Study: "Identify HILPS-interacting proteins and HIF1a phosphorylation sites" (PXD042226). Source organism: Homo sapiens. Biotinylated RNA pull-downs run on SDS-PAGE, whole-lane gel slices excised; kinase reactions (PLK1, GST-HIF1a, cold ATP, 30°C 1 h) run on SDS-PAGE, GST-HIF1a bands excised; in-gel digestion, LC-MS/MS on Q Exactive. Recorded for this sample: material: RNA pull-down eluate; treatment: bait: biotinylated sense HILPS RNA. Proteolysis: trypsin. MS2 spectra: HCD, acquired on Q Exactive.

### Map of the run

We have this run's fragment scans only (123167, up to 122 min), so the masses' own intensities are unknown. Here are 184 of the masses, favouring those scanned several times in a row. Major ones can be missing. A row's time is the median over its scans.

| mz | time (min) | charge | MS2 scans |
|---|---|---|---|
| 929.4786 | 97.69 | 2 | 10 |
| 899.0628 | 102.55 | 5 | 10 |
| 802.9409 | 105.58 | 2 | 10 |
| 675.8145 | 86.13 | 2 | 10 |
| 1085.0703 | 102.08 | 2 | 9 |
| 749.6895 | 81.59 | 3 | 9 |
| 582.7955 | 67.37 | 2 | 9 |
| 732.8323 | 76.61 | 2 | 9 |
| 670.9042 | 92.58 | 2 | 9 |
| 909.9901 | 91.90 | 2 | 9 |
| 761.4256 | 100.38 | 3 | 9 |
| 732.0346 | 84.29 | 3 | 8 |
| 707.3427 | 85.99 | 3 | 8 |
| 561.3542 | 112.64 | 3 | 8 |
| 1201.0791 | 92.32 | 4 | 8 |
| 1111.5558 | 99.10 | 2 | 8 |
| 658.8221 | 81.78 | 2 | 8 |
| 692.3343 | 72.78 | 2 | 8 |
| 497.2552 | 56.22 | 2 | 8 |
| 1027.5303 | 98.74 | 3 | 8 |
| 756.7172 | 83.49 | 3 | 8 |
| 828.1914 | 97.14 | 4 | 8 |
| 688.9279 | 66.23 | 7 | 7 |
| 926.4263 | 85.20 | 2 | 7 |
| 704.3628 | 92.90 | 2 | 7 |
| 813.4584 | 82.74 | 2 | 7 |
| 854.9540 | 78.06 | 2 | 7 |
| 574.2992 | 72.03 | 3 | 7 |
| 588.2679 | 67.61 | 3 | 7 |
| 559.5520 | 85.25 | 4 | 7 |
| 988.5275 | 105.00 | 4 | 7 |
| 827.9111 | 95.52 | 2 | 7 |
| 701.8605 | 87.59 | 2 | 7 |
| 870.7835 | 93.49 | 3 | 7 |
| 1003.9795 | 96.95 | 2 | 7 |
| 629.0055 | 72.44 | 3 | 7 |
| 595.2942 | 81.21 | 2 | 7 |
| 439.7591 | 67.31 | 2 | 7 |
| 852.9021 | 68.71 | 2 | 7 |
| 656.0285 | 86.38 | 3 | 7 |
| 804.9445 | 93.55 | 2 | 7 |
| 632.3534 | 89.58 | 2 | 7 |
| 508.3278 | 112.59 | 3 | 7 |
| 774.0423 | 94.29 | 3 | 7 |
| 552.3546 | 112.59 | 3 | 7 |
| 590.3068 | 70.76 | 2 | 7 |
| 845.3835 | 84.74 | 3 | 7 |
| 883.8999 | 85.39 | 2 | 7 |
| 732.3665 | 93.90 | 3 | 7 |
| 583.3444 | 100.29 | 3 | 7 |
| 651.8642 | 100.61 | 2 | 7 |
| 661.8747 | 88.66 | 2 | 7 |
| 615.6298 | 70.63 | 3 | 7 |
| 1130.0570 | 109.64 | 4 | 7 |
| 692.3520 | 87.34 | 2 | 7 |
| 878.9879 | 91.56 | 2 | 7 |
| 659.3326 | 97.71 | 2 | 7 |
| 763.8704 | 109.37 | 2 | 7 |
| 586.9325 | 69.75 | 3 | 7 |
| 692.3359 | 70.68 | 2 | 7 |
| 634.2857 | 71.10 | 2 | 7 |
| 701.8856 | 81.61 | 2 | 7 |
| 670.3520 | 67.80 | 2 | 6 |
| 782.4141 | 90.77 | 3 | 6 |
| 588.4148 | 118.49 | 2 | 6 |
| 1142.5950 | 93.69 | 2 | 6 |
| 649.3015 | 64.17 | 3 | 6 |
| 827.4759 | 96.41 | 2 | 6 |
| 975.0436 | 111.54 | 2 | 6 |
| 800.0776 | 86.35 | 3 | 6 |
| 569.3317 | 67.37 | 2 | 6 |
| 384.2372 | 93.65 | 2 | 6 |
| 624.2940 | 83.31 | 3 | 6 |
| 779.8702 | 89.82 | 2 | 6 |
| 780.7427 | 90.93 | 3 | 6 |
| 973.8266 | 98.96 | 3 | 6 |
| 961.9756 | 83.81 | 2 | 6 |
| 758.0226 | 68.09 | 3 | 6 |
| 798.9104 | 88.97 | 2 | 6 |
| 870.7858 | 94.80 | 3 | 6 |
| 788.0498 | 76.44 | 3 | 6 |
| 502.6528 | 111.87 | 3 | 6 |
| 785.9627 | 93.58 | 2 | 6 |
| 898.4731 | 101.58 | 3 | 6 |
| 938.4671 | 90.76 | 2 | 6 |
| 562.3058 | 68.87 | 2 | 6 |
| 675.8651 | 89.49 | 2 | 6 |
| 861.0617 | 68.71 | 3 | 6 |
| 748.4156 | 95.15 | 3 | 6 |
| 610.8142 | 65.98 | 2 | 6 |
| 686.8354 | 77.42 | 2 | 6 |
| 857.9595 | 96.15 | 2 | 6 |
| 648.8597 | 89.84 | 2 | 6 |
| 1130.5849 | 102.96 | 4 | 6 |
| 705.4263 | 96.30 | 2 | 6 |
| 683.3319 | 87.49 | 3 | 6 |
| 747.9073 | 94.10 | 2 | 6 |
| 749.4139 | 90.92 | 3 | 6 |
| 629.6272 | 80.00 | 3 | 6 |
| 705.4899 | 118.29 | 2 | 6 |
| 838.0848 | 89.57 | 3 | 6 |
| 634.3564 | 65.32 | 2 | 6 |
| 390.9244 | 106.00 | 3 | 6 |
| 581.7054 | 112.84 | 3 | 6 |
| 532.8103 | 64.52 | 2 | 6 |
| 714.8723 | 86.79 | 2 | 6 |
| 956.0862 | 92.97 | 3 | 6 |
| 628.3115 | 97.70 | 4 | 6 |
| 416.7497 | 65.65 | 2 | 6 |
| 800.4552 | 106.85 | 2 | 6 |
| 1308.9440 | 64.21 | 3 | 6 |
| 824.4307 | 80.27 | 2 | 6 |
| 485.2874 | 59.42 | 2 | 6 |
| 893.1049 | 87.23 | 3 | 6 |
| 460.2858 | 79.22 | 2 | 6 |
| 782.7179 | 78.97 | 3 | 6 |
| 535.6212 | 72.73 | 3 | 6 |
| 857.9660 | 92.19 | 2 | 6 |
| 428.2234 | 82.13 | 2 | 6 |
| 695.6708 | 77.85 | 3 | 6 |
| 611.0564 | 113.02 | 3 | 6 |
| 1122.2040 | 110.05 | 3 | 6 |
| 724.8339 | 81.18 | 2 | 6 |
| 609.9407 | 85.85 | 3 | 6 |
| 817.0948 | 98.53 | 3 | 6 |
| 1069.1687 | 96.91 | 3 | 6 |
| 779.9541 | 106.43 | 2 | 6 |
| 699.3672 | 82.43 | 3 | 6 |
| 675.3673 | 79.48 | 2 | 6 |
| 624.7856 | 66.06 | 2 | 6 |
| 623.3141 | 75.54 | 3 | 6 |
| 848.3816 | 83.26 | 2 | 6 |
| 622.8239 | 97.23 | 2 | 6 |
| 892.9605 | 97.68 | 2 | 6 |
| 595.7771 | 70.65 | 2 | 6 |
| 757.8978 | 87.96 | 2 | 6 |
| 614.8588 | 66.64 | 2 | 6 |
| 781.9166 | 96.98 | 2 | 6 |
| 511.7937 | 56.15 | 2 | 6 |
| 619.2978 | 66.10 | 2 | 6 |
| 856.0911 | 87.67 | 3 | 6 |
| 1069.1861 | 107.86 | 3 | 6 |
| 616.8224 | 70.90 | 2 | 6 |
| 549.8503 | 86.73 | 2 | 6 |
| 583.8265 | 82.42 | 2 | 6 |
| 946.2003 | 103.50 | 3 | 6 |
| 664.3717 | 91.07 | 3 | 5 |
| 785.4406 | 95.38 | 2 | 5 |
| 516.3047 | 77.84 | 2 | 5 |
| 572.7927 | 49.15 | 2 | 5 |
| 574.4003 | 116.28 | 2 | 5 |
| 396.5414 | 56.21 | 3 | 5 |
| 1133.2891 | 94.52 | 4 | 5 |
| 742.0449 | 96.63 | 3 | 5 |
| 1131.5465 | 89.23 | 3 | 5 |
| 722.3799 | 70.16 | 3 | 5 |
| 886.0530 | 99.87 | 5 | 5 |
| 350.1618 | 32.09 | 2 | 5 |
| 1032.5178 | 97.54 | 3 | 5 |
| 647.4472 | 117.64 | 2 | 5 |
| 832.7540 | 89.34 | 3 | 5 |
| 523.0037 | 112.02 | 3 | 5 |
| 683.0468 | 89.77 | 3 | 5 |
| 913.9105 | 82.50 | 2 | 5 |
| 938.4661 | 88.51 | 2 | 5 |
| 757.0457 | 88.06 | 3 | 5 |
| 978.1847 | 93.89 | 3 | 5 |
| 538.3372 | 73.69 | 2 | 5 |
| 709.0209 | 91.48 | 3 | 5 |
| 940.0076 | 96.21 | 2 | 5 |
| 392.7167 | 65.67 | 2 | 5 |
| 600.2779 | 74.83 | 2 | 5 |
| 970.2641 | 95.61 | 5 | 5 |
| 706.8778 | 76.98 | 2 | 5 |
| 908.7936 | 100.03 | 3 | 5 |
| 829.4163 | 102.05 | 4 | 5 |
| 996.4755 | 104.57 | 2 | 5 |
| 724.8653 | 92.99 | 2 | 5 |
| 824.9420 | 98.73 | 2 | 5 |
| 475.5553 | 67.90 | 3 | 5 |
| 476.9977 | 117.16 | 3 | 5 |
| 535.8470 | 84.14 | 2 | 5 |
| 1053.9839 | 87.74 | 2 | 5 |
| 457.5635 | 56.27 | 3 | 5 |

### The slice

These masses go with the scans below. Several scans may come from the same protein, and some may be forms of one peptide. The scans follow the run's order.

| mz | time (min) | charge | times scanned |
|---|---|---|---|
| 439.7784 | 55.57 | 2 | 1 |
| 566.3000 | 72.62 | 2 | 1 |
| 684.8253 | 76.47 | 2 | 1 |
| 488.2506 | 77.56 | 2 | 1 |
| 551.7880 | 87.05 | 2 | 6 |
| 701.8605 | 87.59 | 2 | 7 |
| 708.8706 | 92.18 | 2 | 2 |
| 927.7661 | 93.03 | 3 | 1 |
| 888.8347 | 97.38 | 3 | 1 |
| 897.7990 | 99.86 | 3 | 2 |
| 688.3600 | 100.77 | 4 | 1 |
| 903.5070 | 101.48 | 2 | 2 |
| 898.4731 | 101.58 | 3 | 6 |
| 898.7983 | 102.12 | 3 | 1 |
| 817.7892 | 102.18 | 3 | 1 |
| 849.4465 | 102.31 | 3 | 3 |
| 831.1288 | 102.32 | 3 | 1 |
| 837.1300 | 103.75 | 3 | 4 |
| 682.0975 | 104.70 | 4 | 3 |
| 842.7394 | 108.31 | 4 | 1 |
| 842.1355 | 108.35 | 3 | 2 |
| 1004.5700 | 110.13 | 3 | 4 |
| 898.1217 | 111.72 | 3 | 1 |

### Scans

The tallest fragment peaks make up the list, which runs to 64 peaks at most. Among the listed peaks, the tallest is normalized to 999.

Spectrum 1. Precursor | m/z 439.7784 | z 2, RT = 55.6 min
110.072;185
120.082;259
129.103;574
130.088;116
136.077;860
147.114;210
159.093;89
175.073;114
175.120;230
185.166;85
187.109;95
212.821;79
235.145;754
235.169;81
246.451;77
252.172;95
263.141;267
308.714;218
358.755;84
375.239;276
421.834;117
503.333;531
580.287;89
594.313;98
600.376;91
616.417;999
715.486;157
Identified fragments: 136.08 (Imm-Y), 175.12 (y1), 235.15 (a2), 252.17 (y4^2+), 263.14 (b2), 308.71 (y5^2+), 375.24 (y3), 503.33 (y4), 616.42 (y5), 715.49 (y6)
Assignment: YVLKVTR
Probability correct: 95%
From: Acetyl-CoA carboxylase 1 (ACACA, Q13085)

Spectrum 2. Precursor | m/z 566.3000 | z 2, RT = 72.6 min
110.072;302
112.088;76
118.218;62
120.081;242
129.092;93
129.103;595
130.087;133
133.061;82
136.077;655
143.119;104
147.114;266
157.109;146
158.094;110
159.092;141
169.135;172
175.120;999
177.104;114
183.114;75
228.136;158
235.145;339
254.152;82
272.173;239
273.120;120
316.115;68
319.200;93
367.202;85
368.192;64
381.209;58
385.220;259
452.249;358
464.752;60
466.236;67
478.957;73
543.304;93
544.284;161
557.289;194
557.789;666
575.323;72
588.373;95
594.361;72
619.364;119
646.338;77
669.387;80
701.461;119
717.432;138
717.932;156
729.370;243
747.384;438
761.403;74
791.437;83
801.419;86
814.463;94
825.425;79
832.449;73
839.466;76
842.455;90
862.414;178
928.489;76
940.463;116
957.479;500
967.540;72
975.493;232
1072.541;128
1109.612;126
Identified fragments: 112.09 (Imm-R-17), 157.11 (y1-18), 158.09 (y1-17), 159.09 (Imm-W), 175.12 (y1), 273.12 (y2-17), 368.19 (b3-17), 385.22 (b3), 557.29 (precursor-18^2+), 557.79 (precursor-17^2+), 646.34 (y5), 729.37 (b6), 747.38 (y6), 814.46 (a7), 825.43 (b7-17), 842.46 (b7), 862.41 (y7), 940.46 (b8-17), 957.48 (b8), 975.49 (y8)
Assignment: RIDTGWLDR
Probability correct: 99%
From: Acetyl-CoA carboxylase 1 (ACACA, Q13085)

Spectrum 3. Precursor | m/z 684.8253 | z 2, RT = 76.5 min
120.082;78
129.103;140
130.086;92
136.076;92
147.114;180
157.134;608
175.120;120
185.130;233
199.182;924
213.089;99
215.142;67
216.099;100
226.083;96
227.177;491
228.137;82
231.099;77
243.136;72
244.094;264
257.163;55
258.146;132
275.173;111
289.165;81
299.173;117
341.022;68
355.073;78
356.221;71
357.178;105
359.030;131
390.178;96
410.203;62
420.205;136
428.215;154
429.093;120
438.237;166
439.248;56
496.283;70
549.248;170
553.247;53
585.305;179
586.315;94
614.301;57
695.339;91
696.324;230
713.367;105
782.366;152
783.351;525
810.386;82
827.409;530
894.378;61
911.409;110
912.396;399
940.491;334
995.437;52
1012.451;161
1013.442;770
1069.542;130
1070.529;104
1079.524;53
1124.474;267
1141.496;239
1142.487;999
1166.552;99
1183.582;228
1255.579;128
Identified fragments: 120.08 (Imm-F), 175.12 (y1), 199.18 (a2), 213.09 (internal ET-18), 215.14 (internal LE-28), 227.18 (b2), 231.10 (internal ET), 243.14 (internal LE), 289.17 (y2), 356.22 (b3), 420.21 (y3), 549.25 (y4), 586.32 (b5), 696.32 (y5), 783.35 (y6), 894.38 (y7-18), 912.40 (y7), 995.44 (y8-18), 1013.44 (y8), 1124.47 (y9-18), 1142.49 (y9), 1255.58 (y10)
Assignment: LLETESFQ(+0.98)MNR
Probability correct: 99%
From: Acetyl-CoA carboxylase 1 (ACACA, Q13085)

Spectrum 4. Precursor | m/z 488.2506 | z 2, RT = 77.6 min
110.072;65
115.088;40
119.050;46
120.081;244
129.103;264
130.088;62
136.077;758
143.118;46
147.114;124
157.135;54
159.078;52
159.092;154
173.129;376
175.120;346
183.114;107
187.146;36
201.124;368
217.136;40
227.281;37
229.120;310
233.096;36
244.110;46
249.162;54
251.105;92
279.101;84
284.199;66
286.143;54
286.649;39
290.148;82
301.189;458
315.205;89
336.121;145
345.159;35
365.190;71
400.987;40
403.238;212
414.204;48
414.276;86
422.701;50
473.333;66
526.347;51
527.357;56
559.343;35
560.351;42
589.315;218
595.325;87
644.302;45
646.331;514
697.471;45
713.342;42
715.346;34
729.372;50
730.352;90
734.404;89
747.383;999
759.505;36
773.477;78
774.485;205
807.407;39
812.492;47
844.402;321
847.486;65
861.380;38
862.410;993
Relative to scan 2, this peptide measures about 156.10 Da lighter. The peaks in common include scan 2's y1, y5, y6 and y7. Moved by the same mass: scan 2's b3 to 229.12 (b2 here).
Identified fragments: 159.08 (internal TG), 159.09 (Imm-W), 175.12 (y1), 201.12 (a2), 229.12 (b2), 244.11 (internal GW), 286.65 (y4-17^2+), 290.15 (y2), 345.16 (internal TGW), 365.19 (y6-18^2+), 422.70 (y7-18^2+), 589.32 (y4), 646.33 (y5), 729.37 (y6-18), 730.35 (y6-17), 747.38 (y6), 844.40 (y7-18), 862.41 (y7)
Assignment: IDTGWLDR
Probability correct: 99%
From: Acetyl-CoA carboxylase 1 (ACACA, Q13085)
Likely also present: YDGIILPGK/2 at m/z 488.28, with 147.11 (y1), 279.10 (b2), 301.19 (y3), 336.12 (b3), 414.28 (y4), 527.36 (y5), 812.49 (y8)

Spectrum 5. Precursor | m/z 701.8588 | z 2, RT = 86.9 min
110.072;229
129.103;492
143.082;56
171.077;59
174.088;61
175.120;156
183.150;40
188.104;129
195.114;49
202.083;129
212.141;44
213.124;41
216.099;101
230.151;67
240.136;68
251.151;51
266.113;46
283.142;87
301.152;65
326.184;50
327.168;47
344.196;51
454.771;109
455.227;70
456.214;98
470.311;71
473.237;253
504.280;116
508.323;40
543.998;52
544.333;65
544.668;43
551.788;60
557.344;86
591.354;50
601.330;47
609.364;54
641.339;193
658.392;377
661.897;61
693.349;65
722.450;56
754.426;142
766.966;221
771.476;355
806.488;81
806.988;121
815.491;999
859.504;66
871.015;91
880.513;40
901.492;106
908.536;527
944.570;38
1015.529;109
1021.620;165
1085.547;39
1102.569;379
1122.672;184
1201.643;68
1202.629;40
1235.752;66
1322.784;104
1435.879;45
Identified fragments: 110.07 (Imm-H), 174.09 (a2), 175.12 (y1), 202.08 (b2), 283.14 (b3-18), 301.15 (b3), 504.28 (y4), 551.79 (y9^2+), 641.34 (y5), 693.35 (precursor-17^2+), 754.43 (y6), 901.49 (y7), 1015.53 (y8), 1085.55 (y9-17), 1102.57 (y9), 1201.64 (y10)
Assignment: NSVSNFLHSLER
Probability correct: 99%
From: Acetyl-CoA carboxylase 1 (ACACA, Q13085)
Likely also present: NTKEPPLSLTIHLTSPVVR/3 at m/z 701.41, with 216.10 (b2), 344.20 (b3), 470.31 (y4), 473.24 (b4), 557.34 (y5), 658.39 (y6), 771.48 (y7), 908.54 (y8), 1021.62 (y9), 1122.67 (y10), 1235.75 (y11), 1322.78 (y12), 1435.88 (y13)

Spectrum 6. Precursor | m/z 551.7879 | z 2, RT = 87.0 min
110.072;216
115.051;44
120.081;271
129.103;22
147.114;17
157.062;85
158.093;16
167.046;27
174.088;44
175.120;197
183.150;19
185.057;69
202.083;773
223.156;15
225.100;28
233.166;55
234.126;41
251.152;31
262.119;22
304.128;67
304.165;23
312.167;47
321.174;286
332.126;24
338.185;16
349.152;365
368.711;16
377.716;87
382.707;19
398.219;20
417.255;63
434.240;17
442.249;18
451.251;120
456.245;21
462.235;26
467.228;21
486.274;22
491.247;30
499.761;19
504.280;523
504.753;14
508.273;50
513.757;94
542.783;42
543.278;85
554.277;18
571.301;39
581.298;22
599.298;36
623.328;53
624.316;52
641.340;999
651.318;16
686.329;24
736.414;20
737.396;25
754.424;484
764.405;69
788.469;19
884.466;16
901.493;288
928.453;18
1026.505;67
Relative to scan 5, the neutral mass is about 300.14 Da lighter. Recurring here: scan 5's y1, y4, y5, y6 and y7.
Identified fragments: 110.07 (Imm-H), 120.08 (Imm-F), 158.09 (y1-17), 174.09 (a2), 175.12 (y1), 185.06 (b2-17), 202.08 (b2), 223.16 (internal LH-28), 225.10 (internal HS), 234.13 (internal NF-28), 251.15 (internal LH), 262.12 (internal NF), 304.17 (y2), 312.17 (y5-18^2+), 321.17 (y5^2+), 332.13 (b3-17), 338.19 (internal LHS), 349.15 (b3), 368.71 (y6-18^2+), 377.72 (y6^2+), 398.22 (internal FLH), 434.24 (a4), 442.25 (y7-18^2+), 451.25 (y7^2+), 462.24 (b4), 467.23 (internal HSLE), 486.27 (y4-18), 499.76 (y8-17^2+), 504.28 (y4), 508.27 (y8^2+), 542.78 (precursor-18^2+), 543.28 (precursor-17^2+), 571.30 (a5), 599.30 (b5), 623.33 (y5-18), 624.32 (y5-17), 641.34 (y5), 686.33 (b6), 736.41 (y6-18), 737.40 (y6-17), 754.42 (y6), 884.47 (y7-17), 901.49 (y7), 928.45 (b8)
Assignment: SNFLHSLER
Probability correct: 99%
From: Acetyl-CoA carboxylase 1 (ACACA, Q13085)

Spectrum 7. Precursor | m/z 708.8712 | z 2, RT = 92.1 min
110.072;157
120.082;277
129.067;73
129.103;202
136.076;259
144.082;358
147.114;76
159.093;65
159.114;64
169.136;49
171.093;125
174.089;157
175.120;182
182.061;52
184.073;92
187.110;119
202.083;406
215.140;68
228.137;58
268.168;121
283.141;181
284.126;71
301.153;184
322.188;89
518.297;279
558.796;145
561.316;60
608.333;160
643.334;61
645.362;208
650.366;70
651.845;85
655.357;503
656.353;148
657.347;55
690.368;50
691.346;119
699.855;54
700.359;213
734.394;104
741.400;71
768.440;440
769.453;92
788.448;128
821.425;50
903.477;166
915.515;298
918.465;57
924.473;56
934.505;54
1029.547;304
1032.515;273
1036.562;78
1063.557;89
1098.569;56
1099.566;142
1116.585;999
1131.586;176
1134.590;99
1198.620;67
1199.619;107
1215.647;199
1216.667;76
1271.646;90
Against scan 5, this peptide measures about 14.02 Da heavier. Recurring here: that scan's b2, b3 and y1. Shifted by that mass: that scan's y4 to 518.30, y5 to 655.36, y6 to 768.44, y7 to 915.52, y8 to 1029.55.
Identified fragments: 110.07 (Imm-H), 120.08 (Imm-F), 159.11 (internal SV-28), 174.09 (a2), 175.12 (y1), 184.07 (b2-18), 187.11 (internal SV), 202.08 (b2), 283.14 (b3-18), 284.13 (b3-17), 301.15 (b3), 518.30 (y4), 558.80 (y9^2+), 608.33 (y10^2+), 643.33 (y11-17^2+), 651.85 (y11^2+), 655.36 (y5), 699.86 (precursor-18^2+), 700.36 (precursor-17^2+), 768.44 (y6), 915.52 (y7), 1029.55 (y8), 1098.57 (y9-18), 1099.57 (b10), 1116.59 (y9), 1198.62 (y10-17), 1215.65 (y10)
Assignment: NSVSNFLHSLE(+14.02)R
Probability correct: 70%
From: Acetyl-CoA carboxylase 1 (ACACA, Q13085), if the peptide is right

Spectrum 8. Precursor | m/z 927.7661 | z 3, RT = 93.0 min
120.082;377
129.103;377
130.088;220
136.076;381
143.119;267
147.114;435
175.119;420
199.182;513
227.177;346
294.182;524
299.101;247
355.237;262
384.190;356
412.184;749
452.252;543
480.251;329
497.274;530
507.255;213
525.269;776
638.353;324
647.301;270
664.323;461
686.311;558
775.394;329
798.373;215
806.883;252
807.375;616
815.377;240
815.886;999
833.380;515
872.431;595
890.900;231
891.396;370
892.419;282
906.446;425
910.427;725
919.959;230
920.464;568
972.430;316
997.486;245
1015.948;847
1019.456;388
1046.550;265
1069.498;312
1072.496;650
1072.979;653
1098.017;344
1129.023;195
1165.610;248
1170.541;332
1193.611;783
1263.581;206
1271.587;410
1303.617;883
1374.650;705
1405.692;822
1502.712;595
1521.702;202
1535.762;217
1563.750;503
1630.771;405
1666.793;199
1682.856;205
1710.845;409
Identified fragments: 136.08 (Imm-Y), 175.12 (y1), 299.10 (internal SD(-18.01)GG), 384.19 (a5), 412.18 (b5), 497.27 (a6), 507.26 (b6-18), 525.27 (b6), 638.35 (b7), 647.30 (y5), 775.39 (y6), 833.38 (y14^2+), 890.90 (y15^2+), 891.40 (y15^2+ isotope), 906.45 (y7), 972.43 (y16^2+), 1015.95 (y17^2+), 1069.50 (y8), 1072.50 (y18^2+), 1129.02 (y19^2+), 1170.54 (y9), 1271.59 (y10), 1521.70 (y12)
Assignment: LSD(-18.01)GGLLLSYDGSSYTTYMKEEVDR
Probability correct: 65%
Also possible: LS(-18.01)DGGLLLSYDGSSYTTYMKEEVDR (25%)
The site of the modification is ambiguous.
From: Acetyl-CoA carboxylase 1 (ACACA, Q13085)

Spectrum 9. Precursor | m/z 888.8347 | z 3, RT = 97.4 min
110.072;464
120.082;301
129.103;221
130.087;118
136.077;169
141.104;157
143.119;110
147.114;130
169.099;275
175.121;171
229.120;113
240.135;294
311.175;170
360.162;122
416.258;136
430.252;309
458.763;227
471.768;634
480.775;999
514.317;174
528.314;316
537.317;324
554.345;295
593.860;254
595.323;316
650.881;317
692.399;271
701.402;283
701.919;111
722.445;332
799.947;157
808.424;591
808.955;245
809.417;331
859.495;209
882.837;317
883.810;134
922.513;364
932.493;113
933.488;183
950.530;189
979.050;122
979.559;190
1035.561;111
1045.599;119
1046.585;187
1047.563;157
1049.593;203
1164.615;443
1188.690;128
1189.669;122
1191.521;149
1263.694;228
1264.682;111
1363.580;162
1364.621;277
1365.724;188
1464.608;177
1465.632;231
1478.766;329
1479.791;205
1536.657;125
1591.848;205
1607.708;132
Identified fragments: 110.07 (Imm-H), 129.10 (y1-18), 130.09 (y1-17), 136.08 (Imm-Y), 141.10 (internal PA-28), 147.11 (y1), 169.10 (internal PA), 229.12 (internal VE), 430.25 (b8^2+), 471.77 (b9-18^2+), 480.78 (b9^2+), 528.31 (b10-18^2+), 537.32 (b10^2+), 554.35 (b5), 593.86 (b11^2+), 650.88 (b12^2+), 692.40 (b13-18^2+), 701.40 (b13^2+), 799.95 (b15-17^2+), 859.50 (b8), 882.84 (precursor-18^3+), 922.51 (b17^2+), 933.49 (y8-17), 950.53 (y8), 979.05 (b18^2+), 979.56 (b18^2+ isotope), 1047.56 (y19-17^2+), 1049.59 (y9), 1164.62 (y10), 1263.69 (y11), 1478.77 (y13), 1591.85 (y14)
Assignment: RGQVLPAHTLLNTVDVELIYEGVK
Probability correct: 99%
From: Acetyl-CoA carboxylase 1 (ACACA, Q13085)

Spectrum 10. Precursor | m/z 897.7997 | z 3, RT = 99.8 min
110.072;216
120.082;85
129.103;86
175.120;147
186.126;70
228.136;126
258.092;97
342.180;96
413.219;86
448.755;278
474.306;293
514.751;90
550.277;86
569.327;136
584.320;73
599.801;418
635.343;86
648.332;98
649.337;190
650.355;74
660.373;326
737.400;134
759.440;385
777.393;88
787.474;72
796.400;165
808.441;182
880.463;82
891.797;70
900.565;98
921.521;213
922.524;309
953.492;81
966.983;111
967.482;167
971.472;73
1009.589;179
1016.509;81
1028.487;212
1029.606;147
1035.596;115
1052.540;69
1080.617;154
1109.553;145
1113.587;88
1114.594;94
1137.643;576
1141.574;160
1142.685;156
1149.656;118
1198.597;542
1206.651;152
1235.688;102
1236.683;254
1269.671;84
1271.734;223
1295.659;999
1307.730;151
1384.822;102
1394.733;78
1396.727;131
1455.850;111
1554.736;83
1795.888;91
Identified fragments: 110.07 (Imm-H), 175.12 (y1), 228.14 (b2), 448.76 (y8^2+), 474.31 (y4), 569.33 (y11^2+), 584.32 (b5), 648.33 (b12^2+), 649.34 (y12^2+), 660.37 (y6), 759.44 (y7), 796.40 (b7), 891.80 (precursor-18^3+), 966.98 (b18^2+), 967.48 (b18^2+ isotope), 1009.59 (y9), 1016.51 (b19^2+), 1080.62 (y10), 1109.55 (b21^2+), 1137.64 (y11), 1295.66 (b12), 1394.73 (b13), 1396.73 (y13), 1554.74 (b14), 1795.89 (b17)
Assignment: VQAERPDT(-18.01)M(+15.99)LGVVC(+57.02)GALHVADVSLR
Probability correct: 80%
From: Acetyl-CoA carboxylase 1 (ACACA, Q13085), if the peptide is right

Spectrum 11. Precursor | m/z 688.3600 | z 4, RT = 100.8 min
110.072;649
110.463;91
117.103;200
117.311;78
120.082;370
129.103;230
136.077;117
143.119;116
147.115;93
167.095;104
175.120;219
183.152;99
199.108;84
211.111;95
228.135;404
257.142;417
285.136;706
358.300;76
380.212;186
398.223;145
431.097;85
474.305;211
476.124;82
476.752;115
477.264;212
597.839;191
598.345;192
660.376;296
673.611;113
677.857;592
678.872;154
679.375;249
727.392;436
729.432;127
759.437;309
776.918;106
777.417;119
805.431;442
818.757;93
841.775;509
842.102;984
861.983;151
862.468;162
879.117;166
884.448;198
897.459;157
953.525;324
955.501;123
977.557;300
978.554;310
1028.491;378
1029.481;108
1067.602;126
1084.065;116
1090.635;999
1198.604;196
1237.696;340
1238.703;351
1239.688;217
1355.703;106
Identified fragments: 110.07 (Imm-H), 175.12 (y1), 211.11 (b2-17), 228.14 (b2), 474.31 (y4), 477.26 (y8^2+), 597.84 (y11^2+), 598.35 (y11^2+ isotope), 660.38 (y6), 677.86 (y12^2+), 727.39 (y13^2+), 759.44 (y7), 776.92 (y14^2+), 777.42 (y14^2+ isotope), 805.43 (y15^2+), 841.78 (y23^3+), 842.10 (y23^3+ isotope), 861.98 (y16^2+), 884.45 (y24^3+), 897.46 (b8), 953.53 (y8), 1028.49 (b9), 1084.07 (y20^2+), 1198.60 (b11)
Assignment: VQAERPDTMLGVVC(+57.02)GALH(+57.02)VADVSLR
Probability correct: 90%
From: Acetyl-CoA carboxylase 1 (ACACA, Q13085)

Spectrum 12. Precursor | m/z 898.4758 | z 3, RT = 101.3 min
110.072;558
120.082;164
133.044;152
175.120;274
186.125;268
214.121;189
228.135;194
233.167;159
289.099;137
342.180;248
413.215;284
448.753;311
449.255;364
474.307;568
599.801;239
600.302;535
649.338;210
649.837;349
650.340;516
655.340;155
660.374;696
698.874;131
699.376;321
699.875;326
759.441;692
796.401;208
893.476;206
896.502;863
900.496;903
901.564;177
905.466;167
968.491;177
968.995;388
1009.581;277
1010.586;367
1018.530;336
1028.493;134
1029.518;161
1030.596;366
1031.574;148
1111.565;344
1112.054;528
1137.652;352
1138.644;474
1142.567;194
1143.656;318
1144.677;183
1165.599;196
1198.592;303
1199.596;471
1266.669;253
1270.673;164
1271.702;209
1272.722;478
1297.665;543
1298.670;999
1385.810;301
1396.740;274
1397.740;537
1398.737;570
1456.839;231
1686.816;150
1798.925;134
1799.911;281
Relative to scan 11, this peptide measures about 57.01 Da lighter. Recurring here: that scan's b2, b9, b11, y1, y4, y6 and y7. Shifted by that mass, divided by the ion's charge: that scan's y8 to 896.50, y8^2+ to 448.75.
Identified fragments: 110.07 (Imm-H), 133.04 (Imm-C(cam)), 175.12 (y1), 228.14 (b2), 289.10 (internal C(+57.02)GA), 448.75 (y8^2+), 474.31 (y4), 599.80 (b11^2+), 649.34 (b12^2+), 660.37 (y6), 698.87 (b13^2+), 759.44 (y7), 796.40 (b7), 896.50 (y8), 1009.58 (y9), 1028.49 (b9), 1137.65 (y11), 1198.59 (b11), 1297.67 (b12), 1396.74 (b13)
Assignment: VQAERPDTMLGVVC(+57.02)GALHVADVSLR
Probability correct: 99%
From: Acetyl-CoA carboxylase 1 (ACACA, Q13085)

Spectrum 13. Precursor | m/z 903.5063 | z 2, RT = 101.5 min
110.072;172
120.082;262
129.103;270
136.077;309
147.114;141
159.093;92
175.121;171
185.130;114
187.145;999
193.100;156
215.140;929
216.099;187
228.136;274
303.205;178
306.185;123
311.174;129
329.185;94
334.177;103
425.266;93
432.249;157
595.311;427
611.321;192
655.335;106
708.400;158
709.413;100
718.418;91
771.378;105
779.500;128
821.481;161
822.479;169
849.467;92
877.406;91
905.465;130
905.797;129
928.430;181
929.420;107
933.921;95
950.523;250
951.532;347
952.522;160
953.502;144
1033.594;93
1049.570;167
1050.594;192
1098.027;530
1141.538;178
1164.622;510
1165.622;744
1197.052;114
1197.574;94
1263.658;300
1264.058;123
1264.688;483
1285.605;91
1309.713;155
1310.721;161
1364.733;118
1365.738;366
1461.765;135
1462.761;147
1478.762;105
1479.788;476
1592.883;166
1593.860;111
Compared with scan 9, the neutral mass is about 858.48 Da lighter. Recurring here: scan 9's y1, y8, y9, y10 and y13.
Identified fragments: 129.10 (y1-18), 136.08 (Imm-Y), 147.11 (y1), 187.15 (a2), 215.14 (b2), 303.21 (y3), 311.17 (internal LNT-18), 329.19 (internal LNT), 432.25 (y4), 595.31 (y5), 708.40 (y6), 821.48 (y7), 822.48 (y7 isotope), 950.52 (y8), 1049.57 (y9), 1164.62 (y10), 1364.73 (y12), 1461.77 (y13-17), 1462.76 (y13-17 isotope), 1478.76 (y13)
Assignment: TLLNTVDVELIYEGVK
Probability correct: 99%
From: Acetyl-CoA carboxylase 1 (ACACA, Q13085)

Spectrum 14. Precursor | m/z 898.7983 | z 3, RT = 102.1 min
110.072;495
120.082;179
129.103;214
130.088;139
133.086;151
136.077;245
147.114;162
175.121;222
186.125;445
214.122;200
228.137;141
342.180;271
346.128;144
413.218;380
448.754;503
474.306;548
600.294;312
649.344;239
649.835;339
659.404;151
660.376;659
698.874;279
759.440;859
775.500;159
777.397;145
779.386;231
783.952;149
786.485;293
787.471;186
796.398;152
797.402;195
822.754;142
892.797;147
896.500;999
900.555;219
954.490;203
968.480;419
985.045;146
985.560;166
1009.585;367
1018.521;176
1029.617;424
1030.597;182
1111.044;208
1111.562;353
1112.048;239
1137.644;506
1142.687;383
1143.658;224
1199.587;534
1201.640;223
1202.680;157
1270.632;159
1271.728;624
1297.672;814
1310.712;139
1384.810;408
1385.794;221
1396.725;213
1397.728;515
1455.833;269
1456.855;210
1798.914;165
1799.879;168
Identified fragments: none made
Assignment: unidentified

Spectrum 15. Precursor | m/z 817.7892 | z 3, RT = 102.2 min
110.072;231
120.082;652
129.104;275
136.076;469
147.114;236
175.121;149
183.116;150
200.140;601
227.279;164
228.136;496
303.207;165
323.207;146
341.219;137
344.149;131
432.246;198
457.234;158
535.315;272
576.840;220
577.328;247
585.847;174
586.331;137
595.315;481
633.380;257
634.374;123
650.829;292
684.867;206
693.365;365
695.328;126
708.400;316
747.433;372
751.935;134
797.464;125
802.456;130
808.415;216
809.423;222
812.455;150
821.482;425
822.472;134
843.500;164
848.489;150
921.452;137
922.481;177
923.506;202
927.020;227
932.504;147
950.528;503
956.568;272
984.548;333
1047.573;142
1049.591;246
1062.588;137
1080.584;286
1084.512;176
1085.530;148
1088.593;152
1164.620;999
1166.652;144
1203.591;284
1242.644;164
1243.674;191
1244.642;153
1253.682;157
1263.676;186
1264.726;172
Relative to scan 9, the neutral mass is about 213.14 Da lighter. The peaks in common include scan 9's y1, y8, y9, y10 and y11.
Identified fragments: 110.07 (Imm-H), 129.10 (y1-18), 136.08 (Imm-Y), 147.11 (y1), 200.14 (a2), 228.14 (b2), 303.21 (y3), 323.21 (b3-18), 341.22 (b3), 344.15 (internal DVE), 432.25 (y4), 457.23 (internal DVEL), 535.32 (b10-18^2+), 585.85 (b11-18^2+), 586.33 (b11-17^2+), 595.32 (y5), 633.38 (internal PAHTLL), 693.37 (b13-17^2+), 708.40 (y6), 747.43 (b7), 821.48 (y7), 932.50 (y8-18), 950.53 (y8), 956.57 (b9-17), 1047.57 (y19-17^2+), 1049.59 (y9), 1164.62 (y10), 1263.68 (y11)
Assignment: QVLPAHTLLNTVDVELIYEGVK
Probability correct: 99%
From: Acetyl-CoA carboxylase 1 (ACACA, Q13085)

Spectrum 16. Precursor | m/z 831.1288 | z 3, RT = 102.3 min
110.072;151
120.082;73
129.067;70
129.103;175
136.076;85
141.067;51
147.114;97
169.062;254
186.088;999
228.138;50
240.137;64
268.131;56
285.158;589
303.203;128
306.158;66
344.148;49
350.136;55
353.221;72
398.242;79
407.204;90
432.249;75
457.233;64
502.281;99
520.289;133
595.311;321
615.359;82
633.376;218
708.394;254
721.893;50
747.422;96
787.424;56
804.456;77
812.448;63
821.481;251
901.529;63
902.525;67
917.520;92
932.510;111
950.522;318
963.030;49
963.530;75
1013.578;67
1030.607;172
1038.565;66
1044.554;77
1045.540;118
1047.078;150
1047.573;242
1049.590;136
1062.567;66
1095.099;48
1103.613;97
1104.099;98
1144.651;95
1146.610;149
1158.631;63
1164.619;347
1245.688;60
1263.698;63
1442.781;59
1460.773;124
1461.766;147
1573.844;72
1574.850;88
Identified fragments: 110.07 (Imm-H), 129.10 (y1-18), 136.08 (Imm-Y), 147.11 (y1), 169.06 (b2-17), 186.09 (b2), 228.14 (internal QV), 268.13 (b3-17), 285.16 (b3), 303.20 (y3), 306.16 (internal PAH), 344.15 (internal DVE), 350.14 (internal YEG), 398.24 (b4), 407.20 (internal PAHT), 432.25 (y4), 457.23 (internal DVEL), 520.29 (internal PAHTL), 595.31 (y5), 633.38 (internal PAHTLL), 708.39 (y6), 721.89 (b14^2+), 787.42 (b8-17), 804.46 (y7-17), 821.48 (y7), 917.52 (b9), 932.51 (y8-18), 950.52 (y8), 963.53 (y17^2+), 1013.58 (b10-17), 1030.61 (b10), 1038.57 (y19-18^2+), 1047.57 (y19^2+), 1049.59 (y9), 1095.10 (b20^2+), 1104.10 (y20^2+), 1144.65 (y21-18^2+), 1146.61 (y10-18), 1164.62 (y10), 1245.69 (y11-18), 1263.70 (y11), 1442.78 (b14), 1461.77 (y13), 1574.85 (y14)
Assignment: GQVLPAHTLLN(-17.03)TVDVELIYEGVK
Probability correct: 50%
From: Acetyl-CoA carboxylase 1 (ACACA, Q13085), if the peptide is right

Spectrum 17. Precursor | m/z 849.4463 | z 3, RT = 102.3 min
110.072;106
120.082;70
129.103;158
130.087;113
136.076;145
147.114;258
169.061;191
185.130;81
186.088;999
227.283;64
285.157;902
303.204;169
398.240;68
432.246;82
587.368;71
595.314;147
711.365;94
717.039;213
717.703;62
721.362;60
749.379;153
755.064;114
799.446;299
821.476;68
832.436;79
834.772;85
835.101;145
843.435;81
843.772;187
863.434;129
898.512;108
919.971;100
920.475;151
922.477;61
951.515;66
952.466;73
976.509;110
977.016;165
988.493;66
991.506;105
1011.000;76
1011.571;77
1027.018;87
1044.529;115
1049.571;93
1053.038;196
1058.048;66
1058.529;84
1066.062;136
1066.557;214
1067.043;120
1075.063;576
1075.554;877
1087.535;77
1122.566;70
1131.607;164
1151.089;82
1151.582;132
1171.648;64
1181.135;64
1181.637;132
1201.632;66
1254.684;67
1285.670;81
Against scan 15, this peptide measures about 94.97 Da heavier. The peaks in common include scan 15's y1, y3, y4, y5, y7 and y9.
Identified fragments: 110.07 (Imm-H), 129.10 (y1-18), 130.09 (y1-17), 136.08 (Imm-Y), 147.11 (y1), 169.06 (b2-17), 186.09 (b2), 285.16 (b3), 303.20 (y3), 398.24 (b4), 432.25 (y4), 595.31 (y5), 749.38 (b14^2+), 821.48 (y7), 843.44 (precursor-18^3+), 843.77 (precursor-17^3+), 863.43 (b16^2+), 919.97 (b17^2+), 920.48 (b17^2+ isotope), 922.48 (y16^2+), 976.51 (b18^2+), 977.02 (b18^2+ isotope), 1049.57 (y9), 1058.05 (b19^2+), 1066.06 (y19-18^2+), 1066.56 (y19-17^2+), 1075.06 (y19^2+), 1122.57 (b20^2+), 1131.61 (y20^2+), 1151.09 (b21^2+), 1151.58 (b21^2+ isotope), 1181.14 (y21^2+), 1181.64 (y21^2+ isotope)
Assignment: GQVLPAHTLLNTVDVELIYEGVK, carrying a calcium ion in place of two protons (+37.947 Da) at an undetermined site
Probability correct: 90%
From: Acetyl-CoA carboxylase 1 (ACACA, Q13085)

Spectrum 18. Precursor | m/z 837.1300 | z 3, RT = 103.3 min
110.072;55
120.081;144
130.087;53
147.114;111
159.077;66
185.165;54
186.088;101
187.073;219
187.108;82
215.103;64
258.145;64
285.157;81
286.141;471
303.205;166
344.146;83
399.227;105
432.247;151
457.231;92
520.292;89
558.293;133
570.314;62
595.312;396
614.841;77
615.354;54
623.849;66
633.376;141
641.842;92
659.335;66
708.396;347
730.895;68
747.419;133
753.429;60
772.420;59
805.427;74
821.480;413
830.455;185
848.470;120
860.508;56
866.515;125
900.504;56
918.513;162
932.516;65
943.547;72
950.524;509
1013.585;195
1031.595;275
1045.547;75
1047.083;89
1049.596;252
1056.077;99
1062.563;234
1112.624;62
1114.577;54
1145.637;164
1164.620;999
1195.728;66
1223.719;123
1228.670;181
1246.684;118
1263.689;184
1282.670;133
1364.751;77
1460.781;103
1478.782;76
Relative to scan 17, the neutral mass is about 36.95 Da lighter. Recurring here: scan 17's y1, y3, y4, y5 and y7. Shifted by that mass, divided by the ion's charge: that scan's b14^2+ to 730.90.
Identified fragments: 110.07 (Imm-H), 130.09 (y1-17), 147.11 (y1), 159.08 (a2), 187.07 (b2), 187.11 (internal VD-28), 215.10 (internal VD), 258.15 (a3), 286.14 (b3), 303.21 (y3), 344.15 (internal DVE), 399.23 (b4), 432.25 (y4), 457.23 (internal DVEL), 520.29 (internal PAHTL), 595.31 (y5), 614.84 (b12-18^2+), 623.85 (b12^2+), 633.38 (internal PAHTLL), 708.40 (y6), 730.90 (b14^2+), 805.43 (b8), 821.48 (y7), 900.50 (b9-18), 918.51 (b9), 932.52 (y8-18), 950.52 (y8), 1013.59 (b10-18), 1031.60 (b10), 1049.60 (y9), 1056.08 (y19^2+), 1112.62 (y20^2+), 1145.64 (b11), 1164.62 (y10), 1228.67 (b12-18), 1246.68 (b12), 1263.69 (y11), 1460.78 (b14), 1478.78 (y13)
Assignment: GQ(+0.98)VLPAHTLLNTVDVELIYEGVK
Probability correct: 98%
From: Acetyl-CoA carboxylase 1 (ACACA, Q13085)

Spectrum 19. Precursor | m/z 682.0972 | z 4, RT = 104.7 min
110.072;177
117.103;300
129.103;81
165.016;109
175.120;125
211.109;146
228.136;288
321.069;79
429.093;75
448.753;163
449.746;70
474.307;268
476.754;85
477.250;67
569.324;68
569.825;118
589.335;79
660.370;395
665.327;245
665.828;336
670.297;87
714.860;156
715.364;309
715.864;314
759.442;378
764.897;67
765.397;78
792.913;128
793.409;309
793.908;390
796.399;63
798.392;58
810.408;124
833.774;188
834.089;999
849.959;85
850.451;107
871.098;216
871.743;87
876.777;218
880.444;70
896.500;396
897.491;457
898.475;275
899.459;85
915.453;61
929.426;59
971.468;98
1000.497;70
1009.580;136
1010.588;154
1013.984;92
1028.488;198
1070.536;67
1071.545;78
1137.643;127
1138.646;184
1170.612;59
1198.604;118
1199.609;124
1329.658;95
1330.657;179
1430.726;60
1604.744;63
Identified fragments: none made
Assignment: none found

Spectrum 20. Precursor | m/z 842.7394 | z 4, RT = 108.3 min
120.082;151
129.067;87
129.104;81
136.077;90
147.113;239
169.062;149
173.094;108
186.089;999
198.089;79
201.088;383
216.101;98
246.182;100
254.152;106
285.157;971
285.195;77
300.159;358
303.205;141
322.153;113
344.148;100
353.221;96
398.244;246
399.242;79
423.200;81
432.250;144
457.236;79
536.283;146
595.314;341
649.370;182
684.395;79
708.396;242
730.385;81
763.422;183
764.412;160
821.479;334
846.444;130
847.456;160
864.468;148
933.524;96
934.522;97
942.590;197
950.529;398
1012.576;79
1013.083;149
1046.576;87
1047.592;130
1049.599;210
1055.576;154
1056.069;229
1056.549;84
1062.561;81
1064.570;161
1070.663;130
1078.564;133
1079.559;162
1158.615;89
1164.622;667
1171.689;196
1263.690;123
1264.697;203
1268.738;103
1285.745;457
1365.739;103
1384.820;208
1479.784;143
Against scan 17, this peptide measures about 821.61 Da heavier. Recurring here: that scan's b2, b3 and b4.
Identified fragments: 136.08 (Imm-Y), 169.06 (b2-17), 186.09 (b2), 285.16 (b3), 285.20 (internal GVK), 344.15 (internal DVE), 398.24 (b4), 708.40 (y18^3+), 730.39 (b14^2+), 1012.58 (y17^2+), 1013.08 (y17^2+ isotope)
Assignment: GQVLPAHTLLNTVDVELIYEGVKYVLKVTR
Probability correct: 60%
From: Acetyl-CoA carboxylase 1 (ACACA, Q13085), if the peptide is right

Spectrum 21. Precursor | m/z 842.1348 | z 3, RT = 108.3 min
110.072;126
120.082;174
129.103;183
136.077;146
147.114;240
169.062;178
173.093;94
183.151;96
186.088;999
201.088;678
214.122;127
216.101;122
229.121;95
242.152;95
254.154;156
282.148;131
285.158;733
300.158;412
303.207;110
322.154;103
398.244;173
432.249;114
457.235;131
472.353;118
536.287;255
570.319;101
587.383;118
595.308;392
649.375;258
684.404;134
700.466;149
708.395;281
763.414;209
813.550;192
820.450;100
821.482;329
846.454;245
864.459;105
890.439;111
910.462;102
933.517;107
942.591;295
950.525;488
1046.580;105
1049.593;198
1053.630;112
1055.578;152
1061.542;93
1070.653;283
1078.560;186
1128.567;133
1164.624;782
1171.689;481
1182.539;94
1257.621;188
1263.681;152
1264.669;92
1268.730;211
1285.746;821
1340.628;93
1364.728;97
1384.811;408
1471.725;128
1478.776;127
Identified fragments: 110.07 (Imm-H), 129.10 (y1-18), 136.08 (Imm-Y), 147.11 (y1), 169.06 (b2-17), 186.09 (b2), 229.12 (internal VE), 285.16 (b3), 303.21 (y3), 322.15 (internal PAH(+15.99)), 398.24 (b4), 432.25 (y4), 457.24 (internal DVEL), 536.29 (internal PAH(+15.99)TL), 595.31 (y5), 649.38 (internal PAH(+15.99)TLL), 708.40 (y6), 820.45 (b8), 821.48 (y7), 933.52 (b9), 950.53 (y8), 1046.58 (b10), 1049.59 (y9), 1055.58 (y19-17^2+), 1164.62 (y10), 1263.68 (y11), 1364.73 (y12), 1478.78 (y13)
Assignment: GQVLPAH(+15.99)TLLNTVDVELIYEGVK
Probability correct: 45%
Also possible: GQVLP(+15.99)AHTLLNTVDVELIYEGVK (25%)
The site of the modification is ambiguous.
From: Acetyl-CoA carboxylase 1 (ACACA, Q13085), if the peptide is right

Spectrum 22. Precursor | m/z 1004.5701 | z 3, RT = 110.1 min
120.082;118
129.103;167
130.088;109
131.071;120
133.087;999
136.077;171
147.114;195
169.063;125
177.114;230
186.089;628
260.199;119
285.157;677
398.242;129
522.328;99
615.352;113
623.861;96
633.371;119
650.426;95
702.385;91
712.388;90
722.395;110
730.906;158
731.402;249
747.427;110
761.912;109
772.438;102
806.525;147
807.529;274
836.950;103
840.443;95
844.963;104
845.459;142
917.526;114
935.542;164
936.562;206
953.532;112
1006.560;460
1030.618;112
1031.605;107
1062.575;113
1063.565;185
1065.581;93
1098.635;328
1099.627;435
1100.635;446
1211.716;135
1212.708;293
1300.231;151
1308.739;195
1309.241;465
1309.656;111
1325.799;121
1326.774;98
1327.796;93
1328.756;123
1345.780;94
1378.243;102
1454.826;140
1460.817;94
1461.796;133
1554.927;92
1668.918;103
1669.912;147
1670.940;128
Relative to scan 17, the neutral mass is about 465.37 Da heavier. Shared peaks include scan 17's b2, b3, b4 and y1.
Identified fragments: 129.10 (y1-18), 130.09 (y1-17), 136.08 (Imm-Y), 147.11 (y1), 169.06 (b2-17), 186.09 (b2), 260.20 (y2), 285.16 (b3), 398.24 (b4), 522.33 (y4), 650.43 (y5), 806.53 (y7), 917.53 (b9), 1030.62 (b10), 1098.64 (y9), 1211.72 (y10), 1326.77 (b13-18), 1669.91 (b16-18)
Assignment: GQVLPAHTLLNTVDVELIYEGVKYVLK
Probability correct: 99%
From: Acetyl-CoA carboxylase 1 (ACACA, Q13085)

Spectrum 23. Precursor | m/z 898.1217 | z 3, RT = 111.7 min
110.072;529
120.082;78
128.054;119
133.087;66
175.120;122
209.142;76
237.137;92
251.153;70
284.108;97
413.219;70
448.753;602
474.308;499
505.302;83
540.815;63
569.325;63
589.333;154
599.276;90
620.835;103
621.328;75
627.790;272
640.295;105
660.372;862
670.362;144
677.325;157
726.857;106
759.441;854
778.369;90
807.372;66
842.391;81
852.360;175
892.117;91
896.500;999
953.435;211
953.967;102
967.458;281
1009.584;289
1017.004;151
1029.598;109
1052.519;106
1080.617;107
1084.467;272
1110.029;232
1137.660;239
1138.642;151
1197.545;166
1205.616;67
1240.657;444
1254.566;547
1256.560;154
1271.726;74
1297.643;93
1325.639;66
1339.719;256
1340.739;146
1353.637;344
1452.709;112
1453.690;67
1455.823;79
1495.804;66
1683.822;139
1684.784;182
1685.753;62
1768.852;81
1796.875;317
Identified fragments: 110.07 (Imm-H), 175.12 (y1), 209.14 (internal HV-28), 237.14 (internal HV), 251.15 (internal LH), 448.75 (y8^2+), 474.31 (y4), 505.30 (y9^2+), 540.82 (y10^2+), 569.33 (y11^2+), 589.33 (y5), 599.28 (b11^2+), 640.30 (b12-17^2+), 660.37 (y6), 759.44 (y7), 778.37 (b14^2+), 842.39 (b16^2+), 892.12 (precursor-18^3+), 896.50 (y8), 967.46 (b18^2+), 1009.58 (y9), 1017.00 (b19^2+), 1052.52 (b20^2+), 1080.62 (y10), 1110.03 (b21^2+), 1137.66 (y11), 1197.55 (b11), 1495.80 (y14), 1796.88 (b17)
Assignment: VQ(-17.03)AERPDTM(+15.99)LGVVC(+57.02)GALHVADVSLR
Probability correct: 35%
From: Acetyl-CoA carboxylase 1 (ACACA, Q13085), if the peptide is right

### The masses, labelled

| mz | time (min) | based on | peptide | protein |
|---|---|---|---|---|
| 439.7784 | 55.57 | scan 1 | YVLKVTR | ACACA |
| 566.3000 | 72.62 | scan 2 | RIDTGWLDR | ACACA |
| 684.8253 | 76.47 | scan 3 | LLETESFQ(+0.98)MNR | ACACA |
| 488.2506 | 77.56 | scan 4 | IDTGWLDR | ACACA |
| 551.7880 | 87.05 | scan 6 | SNFLHSLER | ACACA |
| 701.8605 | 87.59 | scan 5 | NSVSNFLHSLER | ACACA |
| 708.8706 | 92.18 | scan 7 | NSVSNFLHSLE(+14.02)R (uncertain) | ACACA, if the peptide is right |
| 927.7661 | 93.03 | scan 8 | LSD(-18.01)GGLLLSYDGSSYTTYMKEEVDR (site uncertain) | ACACA |
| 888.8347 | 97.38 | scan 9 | RGQVLPAHTLLNTVDVELIYEGVK | ACACA |
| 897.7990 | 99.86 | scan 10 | VQAERPDT(-18.01)M(+15.99)LGVVC(+57.02)GALHVADVSLR (uncertain) | ACACA, if the peptide is right |
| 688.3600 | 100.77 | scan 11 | VQAERPDTMLGVVC(+57.02)GALH(+57.02)VADVSLR | ACACA |
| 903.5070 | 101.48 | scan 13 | TLLNTVDVELIYEGVK | ACACA |
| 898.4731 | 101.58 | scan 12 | VQAERPDTMLGVVC(+57.02)GALHVADVSLR | ACACA |
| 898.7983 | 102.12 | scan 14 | unassigned | - |
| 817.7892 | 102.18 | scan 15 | QVLPAHTLLNTVDVELIYEGVK | ACACA |
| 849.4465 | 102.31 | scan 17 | GQVLPAHTLLNTVDVELIYEGVK with a calcium ion in place of two protons (+37.947 Da) (unlocalised) | ACACA |
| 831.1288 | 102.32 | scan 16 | GQVLPAHTLLN(-17.03)TVDVELIYEGVK (only a guess) | ACACA, if the peptide is right |
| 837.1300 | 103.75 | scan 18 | GQ(+0.98)VLPAHTLLNTVDVELIYEGVK | ACACA |
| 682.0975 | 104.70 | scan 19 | unassigned | - |
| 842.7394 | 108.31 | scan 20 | GQVLPAHTLLNTVDVELIYEGVKYVLKVTR (uncertain) | ACACA, if the peptide is right |
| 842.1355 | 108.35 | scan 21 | GQVLPAH(+15.99)TLLNTVDVELIYEGVK (only a guess) | ACACA, if the peptide is right |
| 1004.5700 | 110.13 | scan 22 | GQVLPAHTLLNTVDVELIYEGVKYVLK | ACACA |
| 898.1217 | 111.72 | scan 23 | VQ(-17.03)AERPDTM(+15.99)LGVVC(+57.02)GALHVADVSLR (only a guess) | ACACA, if the peptide is right |

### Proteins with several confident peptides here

- Scans 1, 2, 3, 4, 5, 6, 8, 9, 11, 12, 13, 15, 17, 18 and 22: 13 peptides of Acetyl-CoA carboxylase 1 (ACACA, Q13085). These scans cover residues 597-615, 621-687 and 709-733 of its 2346 residues. Scans 7, 10, 16, 20, 21 and 23 may belong here too.